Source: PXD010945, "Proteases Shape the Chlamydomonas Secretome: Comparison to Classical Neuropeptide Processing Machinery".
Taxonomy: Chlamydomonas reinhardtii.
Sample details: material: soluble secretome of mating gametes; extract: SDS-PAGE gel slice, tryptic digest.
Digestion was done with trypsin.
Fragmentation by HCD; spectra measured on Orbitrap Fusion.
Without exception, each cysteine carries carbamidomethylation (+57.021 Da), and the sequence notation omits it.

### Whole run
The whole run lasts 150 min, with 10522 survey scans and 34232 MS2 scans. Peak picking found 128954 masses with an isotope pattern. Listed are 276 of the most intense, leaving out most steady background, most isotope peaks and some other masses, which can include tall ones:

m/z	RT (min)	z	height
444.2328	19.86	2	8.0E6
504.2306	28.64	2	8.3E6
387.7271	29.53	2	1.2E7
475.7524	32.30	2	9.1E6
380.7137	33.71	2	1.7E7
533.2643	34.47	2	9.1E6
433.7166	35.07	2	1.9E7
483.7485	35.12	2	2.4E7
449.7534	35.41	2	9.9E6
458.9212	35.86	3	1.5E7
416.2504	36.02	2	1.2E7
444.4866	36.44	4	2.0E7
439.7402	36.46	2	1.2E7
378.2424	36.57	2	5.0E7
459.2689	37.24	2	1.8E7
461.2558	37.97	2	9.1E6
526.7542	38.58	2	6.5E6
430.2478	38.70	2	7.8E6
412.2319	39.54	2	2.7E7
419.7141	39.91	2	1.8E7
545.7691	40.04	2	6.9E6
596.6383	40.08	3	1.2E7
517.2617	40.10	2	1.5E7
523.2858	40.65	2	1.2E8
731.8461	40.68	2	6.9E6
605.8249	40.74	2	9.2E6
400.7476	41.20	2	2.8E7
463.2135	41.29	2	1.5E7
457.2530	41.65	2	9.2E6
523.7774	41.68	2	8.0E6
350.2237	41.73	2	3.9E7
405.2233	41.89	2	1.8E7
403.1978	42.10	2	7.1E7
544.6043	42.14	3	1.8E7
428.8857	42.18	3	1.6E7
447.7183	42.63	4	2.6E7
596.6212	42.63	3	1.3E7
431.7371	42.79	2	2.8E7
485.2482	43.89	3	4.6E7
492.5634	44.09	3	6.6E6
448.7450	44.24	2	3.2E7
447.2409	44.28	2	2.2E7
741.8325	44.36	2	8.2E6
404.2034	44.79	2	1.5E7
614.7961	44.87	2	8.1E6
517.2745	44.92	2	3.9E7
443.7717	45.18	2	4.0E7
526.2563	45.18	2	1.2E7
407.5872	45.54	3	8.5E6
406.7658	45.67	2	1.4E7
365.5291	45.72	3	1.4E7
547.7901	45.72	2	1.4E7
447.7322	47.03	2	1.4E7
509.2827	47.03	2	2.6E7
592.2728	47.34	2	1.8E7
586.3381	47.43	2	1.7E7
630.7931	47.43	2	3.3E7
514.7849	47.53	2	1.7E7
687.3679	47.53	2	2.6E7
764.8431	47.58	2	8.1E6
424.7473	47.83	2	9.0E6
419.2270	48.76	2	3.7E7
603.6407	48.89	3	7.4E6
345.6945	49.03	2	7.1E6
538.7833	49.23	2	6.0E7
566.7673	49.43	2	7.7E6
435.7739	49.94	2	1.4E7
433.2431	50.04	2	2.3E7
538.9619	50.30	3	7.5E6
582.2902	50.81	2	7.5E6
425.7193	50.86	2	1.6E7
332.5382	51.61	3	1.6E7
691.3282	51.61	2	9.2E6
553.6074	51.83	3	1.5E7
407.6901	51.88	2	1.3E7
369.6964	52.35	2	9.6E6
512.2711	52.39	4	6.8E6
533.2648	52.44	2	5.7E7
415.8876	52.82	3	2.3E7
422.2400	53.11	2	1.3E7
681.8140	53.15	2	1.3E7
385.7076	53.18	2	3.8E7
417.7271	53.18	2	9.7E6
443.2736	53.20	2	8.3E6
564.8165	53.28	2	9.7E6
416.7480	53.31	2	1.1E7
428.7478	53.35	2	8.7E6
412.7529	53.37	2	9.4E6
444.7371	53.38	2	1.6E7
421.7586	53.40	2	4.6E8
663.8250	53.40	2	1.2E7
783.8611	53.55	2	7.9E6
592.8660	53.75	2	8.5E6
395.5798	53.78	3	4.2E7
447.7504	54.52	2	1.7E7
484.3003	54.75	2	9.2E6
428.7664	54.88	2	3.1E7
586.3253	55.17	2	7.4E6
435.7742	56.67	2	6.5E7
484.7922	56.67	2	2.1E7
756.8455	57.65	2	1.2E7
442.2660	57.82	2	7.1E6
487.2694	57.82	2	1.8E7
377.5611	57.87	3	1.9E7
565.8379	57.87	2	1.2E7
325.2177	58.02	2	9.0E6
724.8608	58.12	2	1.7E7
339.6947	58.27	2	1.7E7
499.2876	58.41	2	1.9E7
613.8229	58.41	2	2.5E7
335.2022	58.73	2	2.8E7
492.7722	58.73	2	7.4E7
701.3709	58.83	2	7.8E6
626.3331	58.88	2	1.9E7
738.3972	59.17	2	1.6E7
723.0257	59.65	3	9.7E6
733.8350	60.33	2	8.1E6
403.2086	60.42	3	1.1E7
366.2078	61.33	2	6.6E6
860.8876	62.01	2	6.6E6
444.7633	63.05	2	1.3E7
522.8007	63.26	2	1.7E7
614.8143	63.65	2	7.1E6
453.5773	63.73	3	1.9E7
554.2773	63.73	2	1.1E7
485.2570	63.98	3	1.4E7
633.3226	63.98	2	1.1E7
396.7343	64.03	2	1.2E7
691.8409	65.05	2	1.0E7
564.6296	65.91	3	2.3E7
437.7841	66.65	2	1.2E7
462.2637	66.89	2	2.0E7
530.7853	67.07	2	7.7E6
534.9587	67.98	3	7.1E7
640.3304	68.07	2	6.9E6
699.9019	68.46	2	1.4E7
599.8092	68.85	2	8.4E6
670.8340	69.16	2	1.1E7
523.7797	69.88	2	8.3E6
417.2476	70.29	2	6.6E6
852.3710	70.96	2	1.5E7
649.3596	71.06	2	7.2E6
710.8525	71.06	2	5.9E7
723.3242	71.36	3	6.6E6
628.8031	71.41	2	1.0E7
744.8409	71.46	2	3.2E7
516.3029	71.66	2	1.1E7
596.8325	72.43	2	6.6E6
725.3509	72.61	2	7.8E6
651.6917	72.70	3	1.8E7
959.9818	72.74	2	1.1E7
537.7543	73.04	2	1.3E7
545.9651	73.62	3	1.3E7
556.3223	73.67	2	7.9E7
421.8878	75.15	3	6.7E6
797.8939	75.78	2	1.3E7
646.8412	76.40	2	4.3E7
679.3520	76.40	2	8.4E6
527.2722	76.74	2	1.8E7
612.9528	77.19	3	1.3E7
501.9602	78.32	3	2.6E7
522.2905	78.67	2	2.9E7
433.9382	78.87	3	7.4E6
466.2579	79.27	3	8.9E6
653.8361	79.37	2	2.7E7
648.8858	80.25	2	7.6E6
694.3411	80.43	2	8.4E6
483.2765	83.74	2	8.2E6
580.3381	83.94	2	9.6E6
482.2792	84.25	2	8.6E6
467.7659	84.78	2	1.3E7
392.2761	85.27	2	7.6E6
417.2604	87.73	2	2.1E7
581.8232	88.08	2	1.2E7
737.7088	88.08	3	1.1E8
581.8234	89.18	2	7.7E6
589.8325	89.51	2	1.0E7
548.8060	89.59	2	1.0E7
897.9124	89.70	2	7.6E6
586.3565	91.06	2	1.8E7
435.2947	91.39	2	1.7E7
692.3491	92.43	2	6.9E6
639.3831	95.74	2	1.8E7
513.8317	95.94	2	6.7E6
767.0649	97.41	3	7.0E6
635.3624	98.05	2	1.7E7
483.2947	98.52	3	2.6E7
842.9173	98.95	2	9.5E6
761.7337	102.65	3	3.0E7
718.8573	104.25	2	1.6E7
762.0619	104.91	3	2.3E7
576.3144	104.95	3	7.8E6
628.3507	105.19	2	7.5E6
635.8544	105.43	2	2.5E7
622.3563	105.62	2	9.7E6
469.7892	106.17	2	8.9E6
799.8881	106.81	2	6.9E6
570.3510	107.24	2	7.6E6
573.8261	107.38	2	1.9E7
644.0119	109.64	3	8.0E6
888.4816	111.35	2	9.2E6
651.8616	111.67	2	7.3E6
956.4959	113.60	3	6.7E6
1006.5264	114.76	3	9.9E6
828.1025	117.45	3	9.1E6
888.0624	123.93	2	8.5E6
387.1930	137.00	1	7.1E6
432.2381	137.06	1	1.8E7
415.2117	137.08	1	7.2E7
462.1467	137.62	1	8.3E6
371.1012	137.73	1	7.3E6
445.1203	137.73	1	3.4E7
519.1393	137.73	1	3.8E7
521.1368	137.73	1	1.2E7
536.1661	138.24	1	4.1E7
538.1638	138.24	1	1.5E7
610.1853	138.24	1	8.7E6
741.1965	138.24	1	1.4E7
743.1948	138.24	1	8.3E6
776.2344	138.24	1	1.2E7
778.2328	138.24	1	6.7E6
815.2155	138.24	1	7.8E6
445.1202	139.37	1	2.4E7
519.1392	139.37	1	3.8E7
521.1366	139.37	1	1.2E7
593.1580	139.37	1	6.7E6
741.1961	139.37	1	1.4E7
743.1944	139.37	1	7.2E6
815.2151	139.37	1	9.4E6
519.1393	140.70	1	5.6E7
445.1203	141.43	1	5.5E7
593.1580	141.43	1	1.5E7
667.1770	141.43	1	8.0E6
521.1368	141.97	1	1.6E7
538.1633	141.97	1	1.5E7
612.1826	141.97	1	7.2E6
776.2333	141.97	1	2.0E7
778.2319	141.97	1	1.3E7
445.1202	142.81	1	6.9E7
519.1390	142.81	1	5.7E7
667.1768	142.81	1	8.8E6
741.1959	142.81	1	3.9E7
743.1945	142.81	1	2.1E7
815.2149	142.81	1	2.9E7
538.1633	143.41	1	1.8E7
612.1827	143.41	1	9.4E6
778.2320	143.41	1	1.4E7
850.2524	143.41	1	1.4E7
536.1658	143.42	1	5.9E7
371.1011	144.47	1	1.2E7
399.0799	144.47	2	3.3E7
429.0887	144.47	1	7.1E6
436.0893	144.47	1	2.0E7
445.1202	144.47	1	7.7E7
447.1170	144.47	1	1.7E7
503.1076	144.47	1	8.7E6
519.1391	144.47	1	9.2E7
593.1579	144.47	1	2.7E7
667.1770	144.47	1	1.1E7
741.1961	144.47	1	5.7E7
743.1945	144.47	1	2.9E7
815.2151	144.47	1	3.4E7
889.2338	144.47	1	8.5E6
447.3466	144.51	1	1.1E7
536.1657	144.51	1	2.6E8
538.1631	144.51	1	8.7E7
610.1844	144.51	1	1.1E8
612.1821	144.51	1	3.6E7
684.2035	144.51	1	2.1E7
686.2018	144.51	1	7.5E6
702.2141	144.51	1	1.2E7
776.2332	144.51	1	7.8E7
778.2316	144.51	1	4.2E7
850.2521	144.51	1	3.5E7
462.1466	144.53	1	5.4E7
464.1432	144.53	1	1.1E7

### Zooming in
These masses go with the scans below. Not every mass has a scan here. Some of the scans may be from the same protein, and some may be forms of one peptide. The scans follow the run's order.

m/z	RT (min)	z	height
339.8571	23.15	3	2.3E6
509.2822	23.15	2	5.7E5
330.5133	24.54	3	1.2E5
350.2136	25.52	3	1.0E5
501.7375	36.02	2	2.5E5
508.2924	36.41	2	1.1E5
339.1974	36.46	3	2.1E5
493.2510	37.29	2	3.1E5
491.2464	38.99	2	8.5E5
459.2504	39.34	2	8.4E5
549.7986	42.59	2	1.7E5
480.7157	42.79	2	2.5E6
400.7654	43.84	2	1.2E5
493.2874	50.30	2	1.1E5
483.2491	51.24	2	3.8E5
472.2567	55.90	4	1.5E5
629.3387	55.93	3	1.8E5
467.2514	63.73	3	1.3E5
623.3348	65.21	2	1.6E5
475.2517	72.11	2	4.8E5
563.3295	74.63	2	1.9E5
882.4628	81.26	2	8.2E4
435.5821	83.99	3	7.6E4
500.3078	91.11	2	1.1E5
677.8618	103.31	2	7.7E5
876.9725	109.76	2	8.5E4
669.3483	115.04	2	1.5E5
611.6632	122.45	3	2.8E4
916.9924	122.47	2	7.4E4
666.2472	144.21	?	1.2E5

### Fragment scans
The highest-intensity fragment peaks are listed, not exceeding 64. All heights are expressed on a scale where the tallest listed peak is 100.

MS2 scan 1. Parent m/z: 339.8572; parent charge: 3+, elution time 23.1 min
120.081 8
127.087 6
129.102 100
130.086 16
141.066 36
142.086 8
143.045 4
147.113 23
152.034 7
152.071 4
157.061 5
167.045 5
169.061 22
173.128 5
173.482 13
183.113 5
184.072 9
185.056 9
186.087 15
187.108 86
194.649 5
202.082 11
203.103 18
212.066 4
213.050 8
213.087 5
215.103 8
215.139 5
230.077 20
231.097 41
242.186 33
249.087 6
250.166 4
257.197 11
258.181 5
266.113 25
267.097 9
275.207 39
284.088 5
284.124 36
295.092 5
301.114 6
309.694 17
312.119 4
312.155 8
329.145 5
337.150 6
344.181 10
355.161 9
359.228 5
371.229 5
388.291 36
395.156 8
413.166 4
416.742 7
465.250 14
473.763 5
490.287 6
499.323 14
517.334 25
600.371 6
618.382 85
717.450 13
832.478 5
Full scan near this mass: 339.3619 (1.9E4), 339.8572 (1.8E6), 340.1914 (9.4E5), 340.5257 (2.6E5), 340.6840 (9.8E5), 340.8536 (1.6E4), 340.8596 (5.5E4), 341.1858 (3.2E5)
Best match: ANDVTELKK
Confidence in the match: near certain
Alternative assignments: none
From: Uncharacterized protein (CHLRE_14g630847v5, A8IUU3)
Matched peaks:
  147.113 y1
  275.207 y2
  388.291 y3
  194.649 y3^2+
  517.334 y4
  618.382 y5
  309.694 y5^2+
  717.450 y6
  359.228 y6^2+
  832.478 y7
  416.742 y7^2+
  473.763 y8^2+
  186.087 b2
  301.114 b3
  129.102 y1-H2O
  130.086 y1-NH3
  257.197 y2-H2O
  258.181 y2-NH3
  499.323 y4-H2O
  250.166 y4-H2O^2+
  600.371 y5-H2O
  465.250 y8-NH3^2+
  169.061 b2-NH3
  284.088 b3-NH3
  329.145 internal NDV
  344.181 internal TEL
  371.229 internal ELK

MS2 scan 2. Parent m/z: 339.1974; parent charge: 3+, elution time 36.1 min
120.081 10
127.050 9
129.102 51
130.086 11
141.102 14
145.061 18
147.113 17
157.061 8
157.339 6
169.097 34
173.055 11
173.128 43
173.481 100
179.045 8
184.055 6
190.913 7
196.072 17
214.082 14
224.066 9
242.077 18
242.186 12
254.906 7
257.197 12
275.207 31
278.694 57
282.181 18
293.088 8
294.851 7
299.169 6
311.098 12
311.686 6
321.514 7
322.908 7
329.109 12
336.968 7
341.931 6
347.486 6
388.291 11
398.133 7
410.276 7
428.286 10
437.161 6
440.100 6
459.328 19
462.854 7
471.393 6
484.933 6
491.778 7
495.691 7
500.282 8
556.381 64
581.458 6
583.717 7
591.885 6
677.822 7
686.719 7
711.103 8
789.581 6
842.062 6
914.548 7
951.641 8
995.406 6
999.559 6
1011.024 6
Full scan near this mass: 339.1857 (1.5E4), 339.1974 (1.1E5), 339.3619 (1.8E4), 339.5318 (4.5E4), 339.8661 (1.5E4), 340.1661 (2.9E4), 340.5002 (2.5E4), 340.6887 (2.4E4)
Best match: DGSSIPAIKK
Confidence in the match: near certain
Alternative assignments: none
From: Histone H1 (ch1, Q39576)
Matched peaks:
  147.113 y1
  275.207 y2
  388.291 y3
  459.328 y4
  556.381 y5
  278.694 y5^2+
  173.055 b2
  129.102 y1-H2O
  130.086 y1-NH3
  257.197 y2-H2O
  242.077 b3-H2O
  329.109 b4-H2O
  145.061 a2
  282.181 internal IPA
  410.276 internal PAIK

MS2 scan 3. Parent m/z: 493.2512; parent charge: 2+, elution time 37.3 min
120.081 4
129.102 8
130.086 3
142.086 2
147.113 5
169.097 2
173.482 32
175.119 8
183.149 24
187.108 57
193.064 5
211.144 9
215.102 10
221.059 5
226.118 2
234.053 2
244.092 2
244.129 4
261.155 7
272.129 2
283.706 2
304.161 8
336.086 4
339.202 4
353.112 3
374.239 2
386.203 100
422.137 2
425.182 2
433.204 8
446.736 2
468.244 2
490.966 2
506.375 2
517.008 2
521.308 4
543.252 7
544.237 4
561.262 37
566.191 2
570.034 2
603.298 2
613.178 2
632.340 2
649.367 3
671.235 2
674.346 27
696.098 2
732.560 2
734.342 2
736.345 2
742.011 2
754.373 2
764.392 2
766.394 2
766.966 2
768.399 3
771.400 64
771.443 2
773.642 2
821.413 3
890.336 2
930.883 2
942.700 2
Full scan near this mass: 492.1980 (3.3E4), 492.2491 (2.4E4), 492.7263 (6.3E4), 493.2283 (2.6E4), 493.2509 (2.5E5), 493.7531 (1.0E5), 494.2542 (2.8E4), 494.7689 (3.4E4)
Best match: DVPLQEER
Confidence in the match: near certain
Alternative assignments: none
From: Queuosine 5'-phosphate N-glycosylase/hydrolase (CHLRE_07g344150v5, A0A2K3DKT0)
Matched peaks:
  175.119 y1
  304.161 y2
  433.204 y3
  561.262 y4
  674.346 y5
  771.400 y6
  386.203 y6^2+
  215.102 b2
  543.252 y4-H2O
  544.237 y4-NH3
  272.129 y4-H2O^2+
  754.373 y6-NH3
  187.108 a2
  183.149 internal PL-CO
  211.144 internal PL
  339.202 internal PLQ
  468.244 internal PLQE

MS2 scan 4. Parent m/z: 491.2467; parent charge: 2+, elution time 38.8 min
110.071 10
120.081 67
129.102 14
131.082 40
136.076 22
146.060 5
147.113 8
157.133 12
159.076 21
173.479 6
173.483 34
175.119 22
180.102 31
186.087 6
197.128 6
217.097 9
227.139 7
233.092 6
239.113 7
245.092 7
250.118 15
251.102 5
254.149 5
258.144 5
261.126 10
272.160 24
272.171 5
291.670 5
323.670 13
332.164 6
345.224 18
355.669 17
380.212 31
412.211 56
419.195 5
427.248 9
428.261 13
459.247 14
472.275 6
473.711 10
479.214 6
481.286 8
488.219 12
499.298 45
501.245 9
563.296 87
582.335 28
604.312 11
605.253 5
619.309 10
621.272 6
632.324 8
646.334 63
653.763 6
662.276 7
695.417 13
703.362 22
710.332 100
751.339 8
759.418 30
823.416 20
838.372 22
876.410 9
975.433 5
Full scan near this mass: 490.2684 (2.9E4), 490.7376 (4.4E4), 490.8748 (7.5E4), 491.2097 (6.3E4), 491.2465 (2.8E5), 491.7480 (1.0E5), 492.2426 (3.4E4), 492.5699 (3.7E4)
Best match: SAIM[+15.9949]AM[+15.9949]GLR
Confidence in the match: near certain
Alternative assignments: none
From: Uncharacterized protein (CHLRE_14g630847v5, A8IUU3)
Matched peaks:
  175.119 y1
  345.224 y3
  563.296 y5
  710.332 y6
  355.669 y6^2+
  823.416 y7
  412.211 y7^2+
  159.076 b2
  272.160 b3
  419.195 b4
  428.261 y4-CH4SO
  499.298 y5-CH4SO
  646.334 y6-CH4SO
  323.670 y6-CH4SO^2+
  759.418 y7-CH4SO
  380.212 y7-CH4SO^2+
  254.149 b3-H2O
  131.082 a2
  459.247 p-CH4SO^2+
  332.164 internal AIM[+15.9949]

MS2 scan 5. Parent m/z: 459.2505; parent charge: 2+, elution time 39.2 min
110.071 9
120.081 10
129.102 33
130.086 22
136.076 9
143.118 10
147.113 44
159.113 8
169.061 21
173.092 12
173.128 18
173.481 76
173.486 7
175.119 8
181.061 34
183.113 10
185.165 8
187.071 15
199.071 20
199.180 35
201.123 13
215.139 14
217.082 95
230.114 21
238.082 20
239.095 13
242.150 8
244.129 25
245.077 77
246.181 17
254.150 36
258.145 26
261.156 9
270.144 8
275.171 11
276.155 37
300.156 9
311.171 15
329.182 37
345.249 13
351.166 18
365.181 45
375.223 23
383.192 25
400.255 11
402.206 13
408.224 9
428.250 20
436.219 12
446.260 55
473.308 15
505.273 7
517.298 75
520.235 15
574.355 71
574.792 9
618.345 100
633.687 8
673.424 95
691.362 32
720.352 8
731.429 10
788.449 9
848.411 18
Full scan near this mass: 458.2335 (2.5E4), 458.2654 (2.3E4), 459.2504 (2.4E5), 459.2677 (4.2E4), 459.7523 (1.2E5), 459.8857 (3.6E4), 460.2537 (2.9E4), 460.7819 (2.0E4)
Best match: EGITAAVEK
Confidence in the match: near certain
Alternative assignments: none
From: Queuosine 5'-phosphate N-glycosylase/hydrolase (CHLRE_07g344150v5, A0A2K3DKT0)
Matched peaks:
  147.113 y1
  276.155 y2
  375.223 y3
  446.260 y4
  517.298 y5
  618.345 y6
  731.429 y7
  788.449 y8
  187.071 b2
  300.156 b3
  129.102 y1-H2O
  130.086 y1-NH3
  258.145 y2-H2O
  428.250 y4-H2O
  169.061 b2-H2O
  383.192 b4-H2O
  242.150 internal AAV
  244.129 internal TAA
Looks chimeric with: DEVTQVVK (2+, m/z 459.25): b2 245.077, y2 246.181, y3 345.249, y4 473.308, y5 574.355, y6 673.424

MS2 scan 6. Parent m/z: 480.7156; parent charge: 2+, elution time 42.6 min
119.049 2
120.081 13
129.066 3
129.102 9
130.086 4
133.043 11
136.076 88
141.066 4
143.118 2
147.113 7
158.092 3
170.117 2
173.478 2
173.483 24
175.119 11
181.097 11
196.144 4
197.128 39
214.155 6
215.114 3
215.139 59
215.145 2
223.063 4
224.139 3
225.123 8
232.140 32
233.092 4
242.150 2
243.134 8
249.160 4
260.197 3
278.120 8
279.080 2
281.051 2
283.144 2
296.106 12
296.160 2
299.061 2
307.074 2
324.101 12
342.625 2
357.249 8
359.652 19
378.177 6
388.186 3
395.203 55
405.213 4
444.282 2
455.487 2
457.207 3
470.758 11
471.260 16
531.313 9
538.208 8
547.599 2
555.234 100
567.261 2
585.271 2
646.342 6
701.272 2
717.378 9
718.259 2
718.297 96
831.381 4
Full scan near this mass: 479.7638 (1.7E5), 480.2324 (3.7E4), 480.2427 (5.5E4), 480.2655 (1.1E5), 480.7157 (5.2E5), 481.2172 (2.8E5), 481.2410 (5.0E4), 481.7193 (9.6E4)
Best match: ELYCYGR
Confidence in the match: near certain
Alternative assignments: none
From: Uncharacterized protein (CHLRE_14g630847v5, A8IUU3)
Matched peaks:
  175.119 y1
  232.140 y2
  395.203 y3
  555.234 y4
  278.120 y4^2+
  718.297 y5
  359.652 y5^2+
  831.381 y6
  243.134 b2
  158.092 y1-NH3
  215.114 y2-NH3
  378.177 y3-NH3
  538.208 y4-NH3
  701.272 y5-NH3
  225.123 b2-H2O
  388.186 b3-H2O
  215.139 a2
  296.106 internal YC-CO
  324.101 internal YC
  133.043 C(cam) immonium
  136.076 Y immonium

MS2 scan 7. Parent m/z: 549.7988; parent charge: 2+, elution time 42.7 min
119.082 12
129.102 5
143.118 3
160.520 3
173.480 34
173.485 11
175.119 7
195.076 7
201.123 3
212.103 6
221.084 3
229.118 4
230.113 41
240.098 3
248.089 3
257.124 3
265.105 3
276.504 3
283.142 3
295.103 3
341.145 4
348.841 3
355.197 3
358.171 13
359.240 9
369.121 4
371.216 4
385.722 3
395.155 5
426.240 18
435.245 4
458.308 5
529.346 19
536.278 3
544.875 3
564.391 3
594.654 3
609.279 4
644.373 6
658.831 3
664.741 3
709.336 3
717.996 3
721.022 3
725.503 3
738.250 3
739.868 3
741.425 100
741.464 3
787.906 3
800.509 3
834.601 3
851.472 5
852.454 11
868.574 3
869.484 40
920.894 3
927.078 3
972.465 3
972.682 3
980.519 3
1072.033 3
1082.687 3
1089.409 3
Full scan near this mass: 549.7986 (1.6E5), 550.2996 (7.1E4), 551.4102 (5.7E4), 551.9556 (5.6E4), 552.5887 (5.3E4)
Best match: TQQPDAVALR
Confidence in the match: near certain
Alternative assignments: none
From: Peptidyl-prolyl cis-trans isomerase CYP38-like PsbQ-like domain-containing protein (CHLRE_06g303300v5, A8INE5)
Matched peaks:
  175.119 y1
  359.240 y3
  458.308 y4
  529.346 y5
  644.373 y6
  741.425 y7
  371.216 y7^2+
  869.484 y8
  435.245 y8^2+
  230.113 b2
  358.171 b3
  851.472 y8-H2O
  852.454 y8-NH3
  426.240 y8-H2O^2+
  980.519 y9-NH3
  212.103 b2-H2O
  341.145 b3-NH3
  257.124 internal QQ

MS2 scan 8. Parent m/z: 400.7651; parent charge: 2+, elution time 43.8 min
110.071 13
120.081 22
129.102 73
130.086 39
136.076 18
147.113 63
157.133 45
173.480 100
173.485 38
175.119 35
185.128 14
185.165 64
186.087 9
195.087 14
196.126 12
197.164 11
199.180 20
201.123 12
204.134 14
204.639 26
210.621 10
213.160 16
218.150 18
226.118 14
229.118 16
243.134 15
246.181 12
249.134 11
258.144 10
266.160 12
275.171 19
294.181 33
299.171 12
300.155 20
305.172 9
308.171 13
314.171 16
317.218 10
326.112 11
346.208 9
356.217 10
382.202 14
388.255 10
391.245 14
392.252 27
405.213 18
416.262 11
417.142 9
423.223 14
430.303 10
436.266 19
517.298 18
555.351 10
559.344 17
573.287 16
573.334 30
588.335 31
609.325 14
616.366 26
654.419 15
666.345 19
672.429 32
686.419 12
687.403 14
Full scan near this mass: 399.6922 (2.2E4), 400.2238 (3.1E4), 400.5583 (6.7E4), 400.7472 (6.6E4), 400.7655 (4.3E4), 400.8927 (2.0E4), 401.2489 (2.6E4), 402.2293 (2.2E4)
Best match: KLELAVK
Confidence in the match: very likely
Alternative assignments: none
From: Peptidyl-prolyl cis-trans isomerase CYP38-like PsbQ-like domain-containing protein (CHLRE_06g303300v5, A8INE5)
Matched peaks:
  147.113 y1
  246.181 y2
  317.218 y3
  430.303 y4
  559.344 y5
  672.429 y6
  555.351 b5
  654.419 b6
  129.102 y1-H2O
  130.086 y1-NH3
  392.252 p-NH3^2+
Looks chimeric with: KHGIPGSVEFK (3+, m/z 400.22): b2 266.160, y2 294.181, y3 423.223, b4 436.266, y5 609.325, y6 666.345

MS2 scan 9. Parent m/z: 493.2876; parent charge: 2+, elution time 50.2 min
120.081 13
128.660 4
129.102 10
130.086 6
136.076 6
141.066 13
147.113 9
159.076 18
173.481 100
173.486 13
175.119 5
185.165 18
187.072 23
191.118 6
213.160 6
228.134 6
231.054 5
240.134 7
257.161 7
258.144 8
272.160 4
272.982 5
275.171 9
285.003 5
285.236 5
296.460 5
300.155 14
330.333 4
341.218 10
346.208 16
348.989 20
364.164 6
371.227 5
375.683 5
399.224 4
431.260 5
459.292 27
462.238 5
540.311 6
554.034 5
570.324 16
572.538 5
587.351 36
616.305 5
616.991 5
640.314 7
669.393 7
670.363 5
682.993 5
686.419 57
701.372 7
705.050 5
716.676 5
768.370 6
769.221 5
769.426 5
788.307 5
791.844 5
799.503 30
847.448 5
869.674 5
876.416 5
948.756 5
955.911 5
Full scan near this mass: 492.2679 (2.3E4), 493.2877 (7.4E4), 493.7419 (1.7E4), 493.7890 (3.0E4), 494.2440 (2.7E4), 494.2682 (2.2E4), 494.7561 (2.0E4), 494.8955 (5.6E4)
Best match: GEIVQLAQK
Confidence in the match: near certain
Alternative assignments: none
From: alanine transaminase (CHLRE_06g284700v5, A0A2K3DPY9)
Matched peaks:
  147.113 y1
  275.171 y2
  346.208 y3
  459.292 y4
  587.351 y5
  686.419 y6
  799.503 y7
  187.072 b2
  300.155 b3
  399.224 b4
  129.102 y1-H2O
  130.086 y1-NH3
  257.161 y2-H2O
  258.144 y2-NH3
  570.324 y5-NH3
  669.393 y6-NH3
  159.076 a2
  272.160 a3
  371.227 a4
  185.165 internal IV-CO
  213.160 internal IV
  228.134 internal VQ
  341.218 internal IVQ

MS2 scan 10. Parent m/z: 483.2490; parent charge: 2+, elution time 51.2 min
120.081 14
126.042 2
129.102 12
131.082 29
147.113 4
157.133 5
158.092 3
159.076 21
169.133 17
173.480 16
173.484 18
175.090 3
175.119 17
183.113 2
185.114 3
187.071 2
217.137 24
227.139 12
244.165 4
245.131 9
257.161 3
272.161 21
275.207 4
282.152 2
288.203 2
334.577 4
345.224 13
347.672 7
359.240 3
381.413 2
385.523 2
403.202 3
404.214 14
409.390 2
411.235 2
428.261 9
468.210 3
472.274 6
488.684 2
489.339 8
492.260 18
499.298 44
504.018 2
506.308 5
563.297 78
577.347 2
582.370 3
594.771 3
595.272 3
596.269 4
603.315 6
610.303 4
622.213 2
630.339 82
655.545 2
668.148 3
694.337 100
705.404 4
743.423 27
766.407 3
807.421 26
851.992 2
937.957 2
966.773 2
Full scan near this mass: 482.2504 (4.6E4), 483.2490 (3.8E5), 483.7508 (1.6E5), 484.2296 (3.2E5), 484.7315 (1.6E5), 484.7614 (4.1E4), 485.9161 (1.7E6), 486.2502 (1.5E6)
Against scan 4, this peptide measures about 16.00 Da lighter. The peaks in common include scan 4's b2, b3, y1, y3 and y5. Moved by the same mass, divided by the ion's charge: that scan's b4 to 403.202, y6 to 694.337, y6^2+ to 347.672, y7 to 807.421, y7^2+ to 404.214.
Best match: SAIMAM[+15.9949]GLR
Confidence in the match: near certain
Alternative assignments: none
From: Uncharacterized protein (CHLRE_14g630847v5, A8IUU3)
Matched peaks:
  175.119 y1
  288.203 y2
  345.224 y3
  492.260 y4
  563.297 y5
  282.152 y5^2+
  694.337 y6
  347.672 y6^2+
  807.421 y7
  404.214 y7^2+
  159.076 b2
  272.161 b3
  403.202 b4
  158.092 y1-NH3
  428.261 y4-CH4SO
  499.298 y5-CH4SO
  630.339 y6-CH4SO
  743.423 y7-CH4SO
  131.082 a2
  244.165 a3
  217.137 internal IM-CO
  245.131 internal IM

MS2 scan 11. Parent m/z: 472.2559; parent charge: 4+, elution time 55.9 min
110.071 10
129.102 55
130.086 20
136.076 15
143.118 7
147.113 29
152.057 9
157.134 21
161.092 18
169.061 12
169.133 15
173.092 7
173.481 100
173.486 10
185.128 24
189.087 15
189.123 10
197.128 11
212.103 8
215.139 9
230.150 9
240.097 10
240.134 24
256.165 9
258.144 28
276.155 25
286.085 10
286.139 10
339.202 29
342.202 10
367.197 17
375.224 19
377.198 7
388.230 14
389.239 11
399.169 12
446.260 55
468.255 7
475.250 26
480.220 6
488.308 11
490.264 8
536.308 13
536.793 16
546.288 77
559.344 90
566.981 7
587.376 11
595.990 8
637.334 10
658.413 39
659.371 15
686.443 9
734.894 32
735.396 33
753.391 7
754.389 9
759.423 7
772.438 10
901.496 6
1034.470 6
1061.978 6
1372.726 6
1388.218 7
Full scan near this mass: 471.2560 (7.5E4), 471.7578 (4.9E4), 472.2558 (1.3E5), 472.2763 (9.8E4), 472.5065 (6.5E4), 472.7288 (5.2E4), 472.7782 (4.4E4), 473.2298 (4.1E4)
Best match: TSTKPVAETAQHVFIEK
Confidence in the match: near certain
Alternative assignments: none
From: Queuosine 5'-phosphate N-glycosylase/hydrolase (CHLRE_07g344150v5, A0A2K3DKT0)
Matched peaks:
  147.113 y1
  276.155 y2
  389.239 y3
  536.308 y4
  772.438 y6
  536.793 y9^2+
  734.894 y13^2+
  490.264 y13^3+
  189.087 b2
  258.144 b5^2+
  129.102 y1-H2O
  130.086 y1-NH3
  161.092 a2
  110.071 H immonium
  735.396 y13^2+ 13C

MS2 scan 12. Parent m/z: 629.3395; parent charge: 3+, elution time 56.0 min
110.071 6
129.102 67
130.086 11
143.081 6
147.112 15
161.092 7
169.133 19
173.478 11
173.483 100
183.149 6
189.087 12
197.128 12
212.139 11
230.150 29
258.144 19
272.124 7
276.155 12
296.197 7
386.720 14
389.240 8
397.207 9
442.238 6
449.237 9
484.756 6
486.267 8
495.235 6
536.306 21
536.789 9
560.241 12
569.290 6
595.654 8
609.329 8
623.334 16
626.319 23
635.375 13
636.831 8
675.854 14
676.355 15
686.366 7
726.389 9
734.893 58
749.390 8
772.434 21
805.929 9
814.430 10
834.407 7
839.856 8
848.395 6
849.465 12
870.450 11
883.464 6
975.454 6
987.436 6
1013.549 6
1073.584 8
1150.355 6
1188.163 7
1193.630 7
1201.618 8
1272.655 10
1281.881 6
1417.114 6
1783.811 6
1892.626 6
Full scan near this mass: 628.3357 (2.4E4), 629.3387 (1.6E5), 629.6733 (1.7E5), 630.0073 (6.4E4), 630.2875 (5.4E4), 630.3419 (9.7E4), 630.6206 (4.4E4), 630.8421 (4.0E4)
Same neutral mass as scan 11, at another charge and at about the same time. The peaks in common include that scan's b5^2+, y1, y2, y3, y4, y6, y9^2+ and y13^2+.
Best match: TSTKPVAETAQHVFIEK
Confidence in the match: near certain
Alternative assignments: none
From: Queuosine 5'-phosphate N-glycosylase/hydrolase (CHLRE_07g344150v5, A0A2K3DKT0)
Matched peaks:
  147.112 y1
  276.155 y2
  389.240 y3
  536.306 y4
  635.375 y5
  772.434 y6
  386.720 y6^2+
  486.267 y8^2+
  536.789 y9^2+
  1201.618 y10
  1272.655 y11
  636.831 y11^2+
  686.366 y12^2+
  734.893 y13^2+
  849.465 y15^2+
  595.654 y16^3+
  189.087 b2
  258.144 b5^2+
  814.430 b8
  626.319 b12^2+
  675.854 b13^2+
  749.390 b14^2+
  805.929 b15^2+
  870.450 b16^2+
  129.102 y1-H2O
  130.086 y1-NH3
  883.464 y7-NH3
  442.238 y7-NH3^2+
  272.124 b3-H2O
  449.237 b9-H2O^2+
  484.756 b10-H2O^2+
  161.092 a2
  623.334 p-H2O^3+
  169.133 internal PV-CO
  197.128 internal PV
  212.139 internal TK-H2O
  230.150 internal TK
  397.207 internal PVAE
  569.290 internal PVAETA
  110.071 H immonium
  676.355 b13^2+ 13C

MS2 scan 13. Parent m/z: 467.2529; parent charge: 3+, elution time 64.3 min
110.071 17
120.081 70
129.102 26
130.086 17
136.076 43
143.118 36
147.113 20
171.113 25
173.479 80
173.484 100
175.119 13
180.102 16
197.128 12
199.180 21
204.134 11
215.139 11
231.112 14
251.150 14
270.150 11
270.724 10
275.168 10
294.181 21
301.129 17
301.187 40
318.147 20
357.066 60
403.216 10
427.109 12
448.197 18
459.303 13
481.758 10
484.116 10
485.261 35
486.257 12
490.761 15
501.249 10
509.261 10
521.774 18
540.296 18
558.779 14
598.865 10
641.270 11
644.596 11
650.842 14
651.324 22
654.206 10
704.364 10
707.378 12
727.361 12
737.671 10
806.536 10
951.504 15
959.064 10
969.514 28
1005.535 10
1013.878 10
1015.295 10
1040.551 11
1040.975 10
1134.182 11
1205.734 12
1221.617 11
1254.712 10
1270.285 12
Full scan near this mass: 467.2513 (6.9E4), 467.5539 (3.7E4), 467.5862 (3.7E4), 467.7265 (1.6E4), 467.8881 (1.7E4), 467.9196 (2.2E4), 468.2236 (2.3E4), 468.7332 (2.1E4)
Best match: IGIM[+15.9949]PGYIHTPGK
Confidence in the match: near certain
Alternative assignments: none
From: Succinate--CoA ligase [ADP-forming] subunit alpha, mitochondrial (CHLRE_03g193850v5, A8IWJ8)
Matched peaks:
  147.113 y1
  204.134 y2
  301.187 y3
  270.150 y5^2+
  969.514 y9
  485.261 y9^2+
  558.779 y10^2+
  171.113 b2
  129.102 y1-H2O
  130.086 y1-NH3
  951.504 y9-H2O
  143.118 a2
  318.147 internal GIM[+15.9949]
  110.071 H immonium
  136.076 Y immonium

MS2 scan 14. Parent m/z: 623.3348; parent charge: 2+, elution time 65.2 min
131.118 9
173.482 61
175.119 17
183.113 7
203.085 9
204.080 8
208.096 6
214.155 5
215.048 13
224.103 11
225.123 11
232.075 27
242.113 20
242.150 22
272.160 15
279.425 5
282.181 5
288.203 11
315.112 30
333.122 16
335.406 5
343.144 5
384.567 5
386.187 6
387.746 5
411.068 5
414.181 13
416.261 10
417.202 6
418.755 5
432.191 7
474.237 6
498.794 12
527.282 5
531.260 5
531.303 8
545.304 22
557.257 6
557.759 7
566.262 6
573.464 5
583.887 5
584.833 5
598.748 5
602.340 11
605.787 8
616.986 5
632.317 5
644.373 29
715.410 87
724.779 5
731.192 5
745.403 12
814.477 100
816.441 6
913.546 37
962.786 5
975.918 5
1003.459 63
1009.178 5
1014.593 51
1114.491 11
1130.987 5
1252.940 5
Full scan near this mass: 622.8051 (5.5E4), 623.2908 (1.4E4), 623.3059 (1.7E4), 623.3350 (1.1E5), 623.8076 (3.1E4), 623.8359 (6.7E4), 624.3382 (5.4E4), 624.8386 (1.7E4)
Best match: ACTVVAVEQLR
Confidence in the match: near certain
Alternative assignments: none
From: Queuosine 5'-phosphate N-glycosylase/hydrolase (CHLRE_07g344150v5, A0A2K3DKT0)
Matched peaks:
  175.119 y1
  288.203 y2
  416.261 y3
  545.304 y4
  644.373 y5
  715.410 y6
  814.477 y7
  913.546 y8
  1014.593 y9
  232.075 b2
  333.122 b3
  432.191 b4
  531.260 b5
  498.794 y9-H2O^2+
  315.112 b3-H2O
  414.181 b4-H2O
  204.080 a2
  214.155 internal QL-CO
  242.150 internal QL

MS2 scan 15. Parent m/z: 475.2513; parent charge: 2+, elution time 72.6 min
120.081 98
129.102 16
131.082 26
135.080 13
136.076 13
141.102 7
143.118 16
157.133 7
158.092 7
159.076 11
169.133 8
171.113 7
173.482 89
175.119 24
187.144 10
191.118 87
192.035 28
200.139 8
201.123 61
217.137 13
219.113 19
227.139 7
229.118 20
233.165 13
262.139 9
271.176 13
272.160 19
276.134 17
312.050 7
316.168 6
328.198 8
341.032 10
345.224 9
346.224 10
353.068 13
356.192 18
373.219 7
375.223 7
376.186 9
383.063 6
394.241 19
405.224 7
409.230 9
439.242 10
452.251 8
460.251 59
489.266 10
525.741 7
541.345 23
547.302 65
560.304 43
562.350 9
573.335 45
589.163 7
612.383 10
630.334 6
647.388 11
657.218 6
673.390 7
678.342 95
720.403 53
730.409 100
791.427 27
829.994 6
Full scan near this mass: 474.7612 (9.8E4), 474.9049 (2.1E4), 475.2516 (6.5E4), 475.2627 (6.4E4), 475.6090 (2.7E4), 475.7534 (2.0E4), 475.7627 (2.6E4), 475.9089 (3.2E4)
Relative to scan 10, the neutral mass is about 16.00 Da lighter. Recurring here: scan 10's b2, b3, y1 and y3. Shifted by that mass: scan 10's y5 to 547.302, y6 to 678.342, y7 to 791.427.
Best match: SAIMAMGLR
Confidence in the match: near certain
Alternative assignments: none
From: Uncharacterized protein (CHLRE_14g630847v5, A8IUU3)
Matched peaks:
  175.119 y1
  345.224 y3
  547.302 y5
  678.342 y6
  791.427 y7
  159.076 b2
  272.160 b3
  158.092 y1-NH3
  271.176 y2-NH3
  328.198 y3-NH3
  131.082 a2
  316.168 internal AIM
Looks chimeric with: AFGLANIDK (2+, m/z 474.76): b2 219.113, y2 262.139, b3 276.134, y3 375.223, y4 489.266, y5 560.304, y6 673.390, y7 730.409

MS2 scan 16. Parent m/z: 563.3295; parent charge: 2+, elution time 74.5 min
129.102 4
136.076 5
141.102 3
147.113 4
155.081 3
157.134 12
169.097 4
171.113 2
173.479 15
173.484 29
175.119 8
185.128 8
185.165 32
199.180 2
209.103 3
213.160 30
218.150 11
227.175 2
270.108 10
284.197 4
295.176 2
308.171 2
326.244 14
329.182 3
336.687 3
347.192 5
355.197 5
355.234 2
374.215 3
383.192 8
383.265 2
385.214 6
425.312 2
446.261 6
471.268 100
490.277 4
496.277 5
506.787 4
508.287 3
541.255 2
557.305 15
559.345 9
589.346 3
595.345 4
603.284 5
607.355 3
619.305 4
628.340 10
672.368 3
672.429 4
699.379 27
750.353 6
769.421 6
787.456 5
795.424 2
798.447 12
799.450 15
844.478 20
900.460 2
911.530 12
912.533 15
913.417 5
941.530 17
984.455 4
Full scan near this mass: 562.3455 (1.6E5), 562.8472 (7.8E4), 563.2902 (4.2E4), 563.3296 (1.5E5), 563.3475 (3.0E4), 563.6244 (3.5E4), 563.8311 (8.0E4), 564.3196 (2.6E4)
Best match: LAPGDIIVEAK
Confidence in the match: near certain
Alternative assignments: none
From: Peptidyl-prolyl cis-trans isomerase CYP38-like PsbQ-like domain-containing protein (CHLRE_06g303300v5, A8INE5)
Matched peaks:
  147.113 y1
  218.150 y2
  347.192 y3
  446.261 y4
  559.345 y5
  672.429 y6
  787.456 y7
  844.478 y8
  941.530 y9
  471.268 y9^2+
  506.787 y10^2+
  185.128 b2
  129.102 y1-H2O
  329.182 y3-H2O
  157.134 a2
  270.108 internal PGD
  326.244 internal IIV
  383.192 internal PGDI
  496.277 internal PGDII
  595.345 internal PGDIIV

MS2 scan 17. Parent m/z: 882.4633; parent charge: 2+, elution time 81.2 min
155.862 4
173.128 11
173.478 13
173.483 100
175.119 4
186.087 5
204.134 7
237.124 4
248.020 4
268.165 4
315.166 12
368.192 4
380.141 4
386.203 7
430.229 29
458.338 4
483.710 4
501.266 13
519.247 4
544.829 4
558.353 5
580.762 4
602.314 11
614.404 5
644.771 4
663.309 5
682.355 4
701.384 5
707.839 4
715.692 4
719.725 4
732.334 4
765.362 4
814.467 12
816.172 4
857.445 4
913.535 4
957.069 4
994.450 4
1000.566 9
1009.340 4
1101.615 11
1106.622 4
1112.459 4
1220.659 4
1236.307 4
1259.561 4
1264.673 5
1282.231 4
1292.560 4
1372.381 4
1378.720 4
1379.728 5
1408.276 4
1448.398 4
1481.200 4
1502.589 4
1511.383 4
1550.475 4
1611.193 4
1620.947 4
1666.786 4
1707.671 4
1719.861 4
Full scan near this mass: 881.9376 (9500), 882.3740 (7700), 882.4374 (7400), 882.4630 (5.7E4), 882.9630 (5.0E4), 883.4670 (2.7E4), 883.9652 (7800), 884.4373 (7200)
Best match: SINANYTSVLVTAPEGK
Confidence in the match: near certain
Alternative assignments: none
From: Peptidyl-prolyl cis-trans isomerase CYP38-like PsbQ-like domain-containing protein (CHLRE_06g303300v5, A8INE5)
Matched peaks:
  204.134 y2
  430.229 y4
  501.266 y5
  602.314 y6
  701.384 y7
  814.467 y8
  913.535 y9
  1000.566 y10
  1101.615 y11
  1264.673 y12
  1378.720 y13
  315.166 b3
  386.203 b4
  663.309 b6
  368.192 b4-H2O
  173.128 a2
  1379.728 y13 13C

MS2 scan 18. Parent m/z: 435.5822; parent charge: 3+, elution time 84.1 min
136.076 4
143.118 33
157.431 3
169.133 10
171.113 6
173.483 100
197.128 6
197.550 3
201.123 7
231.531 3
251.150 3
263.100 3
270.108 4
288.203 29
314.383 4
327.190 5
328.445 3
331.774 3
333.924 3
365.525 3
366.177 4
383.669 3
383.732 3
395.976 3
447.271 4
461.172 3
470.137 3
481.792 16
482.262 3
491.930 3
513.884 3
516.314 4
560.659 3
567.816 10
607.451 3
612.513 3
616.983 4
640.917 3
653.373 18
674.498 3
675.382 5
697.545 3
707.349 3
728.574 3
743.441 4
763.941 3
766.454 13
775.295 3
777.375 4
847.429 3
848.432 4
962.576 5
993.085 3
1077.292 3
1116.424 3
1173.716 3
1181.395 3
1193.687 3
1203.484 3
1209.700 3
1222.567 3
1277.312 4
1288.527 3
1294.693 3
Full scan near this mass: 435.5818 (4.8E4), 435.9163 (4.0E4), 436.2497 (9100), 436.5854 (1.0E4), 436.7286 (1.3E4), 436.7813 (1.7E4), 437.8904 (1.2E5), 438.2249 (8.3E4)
Best match: AVGDPVLHIDLR
Confidence in the match: near certain
Alternative assignments: none
From: phosphopantothenoylcysteine decarboxylase (CHLRE_10g423450v5, A8ICF7)
Matched peaks:
  288.203 y2
  516.314 y4
  653.373 y5
  327.190 y5^2+
  766.454 y6
  383.732 y6^2+
  962.576 y8
  481.792 y8^2+
  567.816 y10^2+
  171.113 b2
  143.118 a2
  270.108 internal GDP
  366.177 internal HID
  447.271 internal PVLH
  675.382 internal PVLHID

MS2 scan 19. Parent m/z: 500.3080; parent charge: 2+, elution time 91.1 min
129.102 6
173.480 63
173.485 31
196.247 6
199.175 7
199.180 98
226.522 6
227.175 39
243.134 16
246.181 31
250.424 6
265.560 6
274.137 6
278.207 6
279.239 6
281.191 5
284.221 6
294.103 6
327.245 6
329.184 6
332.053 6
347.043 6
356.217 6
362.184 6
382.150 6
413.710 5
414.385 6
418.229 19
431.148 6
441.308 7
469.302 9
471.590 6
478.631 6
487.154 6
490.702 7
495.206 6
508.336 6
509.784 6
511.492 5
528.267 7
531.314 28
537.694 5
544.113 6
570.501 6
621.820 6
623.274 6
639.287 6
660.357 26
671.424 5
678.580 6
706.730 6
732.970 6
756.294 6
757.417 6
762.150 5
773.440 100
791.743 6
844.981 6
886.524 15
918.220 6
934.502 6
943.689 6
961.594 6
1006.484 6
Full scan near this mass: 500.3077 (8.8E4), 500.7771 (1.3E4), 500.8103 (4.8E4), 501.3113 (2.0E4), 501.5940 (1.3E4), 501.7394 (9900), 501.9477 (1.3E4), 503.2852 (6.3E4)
Best match: LLLEIGDVK
Confidence in the match: near certain
Alternative assignments: none
From: phosphopantothenoylcysteine decarboxylase (CHLRE_10g423450v5, A8ICF7)
Matched peaks:
  246.181 y2
  418.229 y4
  531.314 y5
  660.357 y6
  773.440 y7
  886.524 y8
  227.175 b2
  469.302 b4
  129.102 y1-H2O
  199.180 a2
  441.308 a4
  243.134 internal LE
  356.217 internal LLE

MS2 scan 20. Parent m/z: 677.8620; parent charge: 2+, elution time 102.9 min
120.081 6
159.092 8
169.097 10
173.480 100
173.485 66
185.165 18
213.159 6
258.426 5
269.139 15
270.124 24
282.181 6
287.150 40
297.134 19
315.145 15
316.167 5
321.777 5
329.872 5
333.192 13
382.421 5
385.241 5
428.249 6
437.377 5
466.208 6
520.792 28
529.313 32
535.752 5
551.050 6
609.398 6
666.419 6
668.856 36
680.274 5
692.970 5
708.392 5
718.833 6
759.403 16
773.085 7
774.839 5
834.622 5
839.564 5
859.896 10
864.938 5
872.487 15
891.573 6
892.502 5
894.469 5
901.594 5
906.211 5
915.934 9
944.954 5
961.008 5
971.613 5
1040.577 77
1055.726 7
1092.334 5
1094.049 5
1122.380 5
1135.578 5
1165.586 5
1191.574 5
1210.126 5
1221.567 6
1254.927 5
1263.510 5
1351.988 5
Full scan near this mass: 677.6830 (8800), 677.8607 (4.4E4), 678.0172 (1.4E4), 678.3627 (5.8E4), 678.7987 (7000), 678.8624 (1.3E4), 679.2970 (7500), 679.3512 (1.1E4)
Best match: QWPALTEPVWK
Confidence in the match: near certain
Alternative assignments: none
From: Uncharacterized protein (CHLRE_14g630847v5, A8IUU3)
Matched peaks:
  333.192 y2
  529.313 y4
  759.403 y6
  872.487 y7
  1040.577 y9
  520.792 y9^2+
  315.145 b2
  316.167 y2-NH3
  297.134 b2-H2O
  466.208 b4-NH3
  1191.574 b10-NH3
  287.150 a2
  668.856 p-H2O^2+
  282.181 internal PAL
  159.092 W immonium

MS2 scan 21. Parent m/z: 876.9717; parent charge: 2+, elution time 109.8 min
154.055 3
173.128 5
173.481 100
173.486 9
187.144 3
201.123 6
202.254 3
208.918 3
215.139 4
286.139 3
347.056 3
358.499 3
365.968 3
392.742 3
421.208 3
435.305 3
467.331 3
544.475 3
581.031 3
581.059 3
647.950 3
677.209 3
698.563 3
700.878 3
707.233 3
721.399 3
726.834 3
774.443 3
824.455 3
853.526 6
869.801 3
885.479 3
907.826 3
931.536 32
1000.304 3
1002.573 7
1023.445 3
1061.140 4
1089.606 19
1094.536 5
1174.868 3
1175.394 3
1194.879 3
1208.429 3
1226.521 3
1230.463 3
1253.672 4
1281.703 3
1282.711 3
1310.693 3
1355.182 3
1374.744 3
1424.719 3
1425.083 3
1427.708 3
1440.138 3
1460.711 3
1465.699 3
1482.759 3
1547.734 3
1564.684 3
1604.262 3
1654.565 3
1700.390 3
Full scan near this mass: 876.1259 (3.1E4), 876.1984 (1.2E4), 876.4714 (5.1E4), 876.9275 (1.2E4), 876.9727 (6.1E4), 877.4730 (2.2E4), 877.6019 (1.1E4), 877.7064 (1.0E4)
Best match: LTLDGYSAPLSAGAFLR selected as M+1
Confidence in the match: very likely
Alternative assignments: none
From: Peptidyl-prolyl cis-trans isomerase CYP38-like PsbQ-like domain-containing protein (CHLRE_06g303300v5, A8INE5)
Matched peaks:
  721.399 y7
  931.536 y9
  1002.573 y10
  1089.606 y11
  1424.719 y14
  215.139 b2
  187.144 a2

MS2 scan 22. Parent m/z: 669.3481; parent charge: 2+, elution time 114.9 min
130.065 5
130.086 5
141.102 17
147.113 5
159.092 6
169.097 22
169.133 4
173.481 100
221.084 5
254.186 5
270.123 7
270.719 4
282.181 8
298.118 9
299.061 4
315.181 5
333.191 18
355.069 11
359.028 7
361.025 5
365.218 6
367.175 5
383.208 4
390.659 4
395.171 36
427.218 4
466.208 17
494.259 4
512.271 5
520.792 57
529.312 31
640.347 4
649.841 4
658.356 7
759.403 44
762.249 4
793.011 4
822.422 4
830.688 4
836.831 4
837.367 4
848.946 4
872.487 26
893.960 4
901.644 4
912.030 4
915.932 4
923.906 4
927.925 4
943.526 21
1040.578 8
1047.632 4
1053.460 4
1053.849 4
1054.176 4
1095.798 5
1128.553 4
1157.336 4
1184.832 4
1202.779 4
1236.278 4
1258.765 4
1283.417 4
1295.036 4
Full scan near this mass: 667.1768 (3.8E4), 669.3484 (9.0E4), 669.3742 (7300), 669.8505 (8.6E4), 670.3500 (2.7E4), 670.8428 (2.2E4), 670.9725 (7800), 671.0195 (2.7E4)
Relative to scan 20, the neutral mass is about 17.03 Da lighter. Shared peaks include scan 20's y2, y4, y6, y7, y9 and y9^2+. Shifted by that mass: that scan's b2 to 298.118.
Best match: [-17.0265]-QWPALTEPVWK
Confidence in the match: near certain
Alternative assignments: none
From: Uncharacterized protein (CHLRE_14g630847v5, A8IUU3)
Matched peaks:
  147.113 y1
  333.191 y2
  529.312 y4
  658.356 y5
  759.403 y6
  872.487 y7
  943.526 y8
  1040.578 y9
  520.792 y9^2+
  298.118 b2
  395.171 b3
  466.208 b4
  130.086 y1-NH3
  315.181 y2-H2O
  640.347 y5-H2O
  270.123 a2
  367.175 a3
  141.102 internal PA-CO
  169.097 internal PA
  282.181 internal PAL
  383.208 internal PVW
  427.218 internal TEPV
  512.271 internal PALTE
  159.092 W immonium

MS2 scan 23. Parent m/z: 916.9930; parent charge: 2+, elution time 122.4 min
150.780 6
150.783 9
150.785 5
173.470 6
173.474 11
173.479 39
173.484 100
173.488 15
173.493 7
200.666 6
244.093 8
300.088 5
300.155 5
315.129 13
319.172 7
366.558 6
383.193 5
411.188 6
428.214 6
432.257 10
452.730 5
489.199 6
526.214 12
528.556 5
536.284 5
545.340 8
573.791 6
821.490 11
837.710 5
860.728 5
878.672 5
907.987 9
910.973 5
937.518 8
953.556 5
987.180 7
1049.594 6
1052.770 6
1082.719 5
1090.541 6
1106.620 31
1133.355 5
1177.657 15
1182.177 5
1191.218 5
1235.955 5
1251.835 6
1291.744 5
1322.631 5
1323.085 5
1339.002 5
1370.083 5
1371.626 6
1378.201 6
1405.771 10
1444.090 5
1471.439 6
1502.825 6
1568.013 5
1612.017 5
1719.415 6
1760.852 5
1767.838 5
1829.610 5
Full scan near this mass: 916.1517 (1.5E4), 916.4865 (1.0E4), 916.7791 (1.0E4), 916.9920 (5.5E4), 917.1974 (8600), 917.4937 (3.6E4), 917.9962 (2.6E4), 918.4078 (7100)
Best match: QDALDLAGLDYLILSGR
Confidence in the match: near certain
Alternative assignments: none
From: Uncharacterized protein (CHLRE_14g630847v5, A8IUU3)
Matched peaks:
  319.172 y3
  432.257 y4
  545.340 y5
  821.490 y7
  1049.594 y9
  1106.620 y10
  1177.657 y11
  1405.771 y13
  244.093 b2
  315.129 b3
  428.214 b4
  411.188 b4-NH3
  526.214 b5-NH3
  907.987 p-H2O^2+
  300.155 internal DAL

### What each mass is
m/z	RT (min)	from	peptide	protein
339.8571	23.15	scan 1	ANDVTELKK	Uncharacterized protein (A8IUU3)
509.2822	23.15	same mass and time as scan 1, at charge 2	ANDVTELKK	Uncharacterized protein (A8IUU3)
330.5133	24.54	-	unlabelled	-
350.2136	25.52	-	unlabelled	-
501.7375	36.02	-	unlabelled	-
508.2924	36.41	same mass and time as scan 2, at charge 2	DGSSIPAIKK	ch1
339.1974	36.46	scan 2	DGSSIPAIKK	ch1
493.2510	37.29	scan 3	DVPLQEER	Queuosine 5'-phosphate N-glycosylase/hydrolase (A0A2K3DKT0)
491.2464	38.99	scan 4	SAIM[+15.9949]AM[+15.9949]GLR	Uncharacterized protein (A8IUU3)
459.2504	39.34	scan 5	EGITAAVEK	Queuosine 5'-phosphate N-glycosylase/hydrolase (A0A2K3DKT0)
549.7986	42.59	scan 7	TQQPDAVALR	Peptidyl-prolyl cis-trans isomerase CYP38-like PsbQ-like domain-containing protein (A8INE5)
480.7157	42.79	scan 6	ELYCYGR	Uncharacterized protein (A8IUU3)
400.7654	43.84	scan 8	KLELAVK	Peptidyl-prolyl cis-trans isomerase CYP38-like PsbQ-like domain-containing protein (A8INE5)
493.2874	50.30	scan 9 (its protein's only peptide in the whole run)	GEIVQLAQK	alanine transaminase (A0A2K3DPY9) (rests on one peptide)
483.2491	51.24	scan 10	SAIMAM[+15.9949]GLR	Uncharacterized protein (A8IUU3)
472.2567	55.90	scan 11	TSTKPVAETAQHVFIEK	Queuosine 5'-phosphate N-glycosylase/hydrolase (A0A2K3DKT0)
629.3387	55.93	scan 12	TSTKPVAETAQHVFIEK	Queuosine 5'-phosphate N-glycosylase/hydrolase (A0A2K3DKT0)
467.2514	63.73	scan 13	IGIM[+15.9949]PGYIHTPGK	Succinate--CoA ligase [ADP-forming] subunit alpha, mitochondrial (A8IWJ8)
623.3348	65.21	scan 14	ACTVVAVEQLR	Queuosine 5'-phosphate N-glycosylase/hydrolase (A0A2K3DKT0)
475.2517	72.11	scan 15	SAIMAMGLR	Uncharacterized protein (A8IUU3)
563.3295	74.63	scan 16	LAPGDIIVEAK	Peptidyl-prolyl cis-trans isomerase CYP38-like PsbQ-like domain-containing protein (A8INE5)
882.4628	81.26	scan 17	SINANYTSVLVTAPEGK	Peptidyl-prolyl cis-trans isomerase CYP38-like PsbQ-like domain-containing protein (A8INE5)
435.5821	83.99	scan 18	AVGDPVLHIDLR	phosphopantothenoylcysteine decarboxylase (A8ICF7)
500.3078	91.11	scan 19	LLLEIGDVK	phosphopantothenoylcysteine decarboxylase (A8ICF7)
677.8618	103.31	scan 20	QWPALTEPVWK	Uncharacterized protein (A8IUU3)
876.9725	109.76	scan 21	LTLDGYSAPLSAGAFLR selected as M+1	Peptidyl-prolyl cis-trans isomerase CYP38-like PsbQ-like domain-containing protein (A8INE5)
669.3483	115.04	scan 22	[-17.0265]-QWPALTEPVWK	Uncharacterized protein (A8IUU3)
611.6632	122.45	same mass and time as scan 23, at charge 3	QDALDLAGLDYLILSGR	Uncharacterized protein (A8IUU3)
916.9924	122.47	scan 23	QDALDLAGLDYLILSGR	Uncharacterized protein (A8IUU3)
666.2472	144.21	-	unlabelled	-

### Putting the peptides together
- Scans 1, 4, 6, 10, 15, 20, 22 and 23: 5 peptides of Uncharacterized protein (CHLRE_14g630847v5, A8IUU3). These scans cover residues 270-276, 282-290, 293-309, 352-362 and 381-389 of its 399 residues.
- Scans 3, 5, 11, 12 and 14: 4 peptides of Queuosine 5'-phosphate N-glycosylase/hydrolase (CHLRE_07g344150v5, A0A2K3DKT0). These scans cover residues 37-62, 152-159 and 291-301 of its 348 residues.
- Scans 7, 8, 16, 17 and 21: 5 peptides of Peptidyl-prolyl cis-trans isomerase CYP38-like PsbQ-like domain-containing protein (CHLRE_06g303300v5, A8INE5). These scans cover residues 153-169, 237-253, 264-280 and 377-387 of its 398 residues.
- Scans 18 and 19: 2 peptides of phosphopantothenoylcysteine decarboxylase (CHLRE_10g423450v5, A8ICF7). These scans cover residues 26-34 and 69-80 of its 361 residues.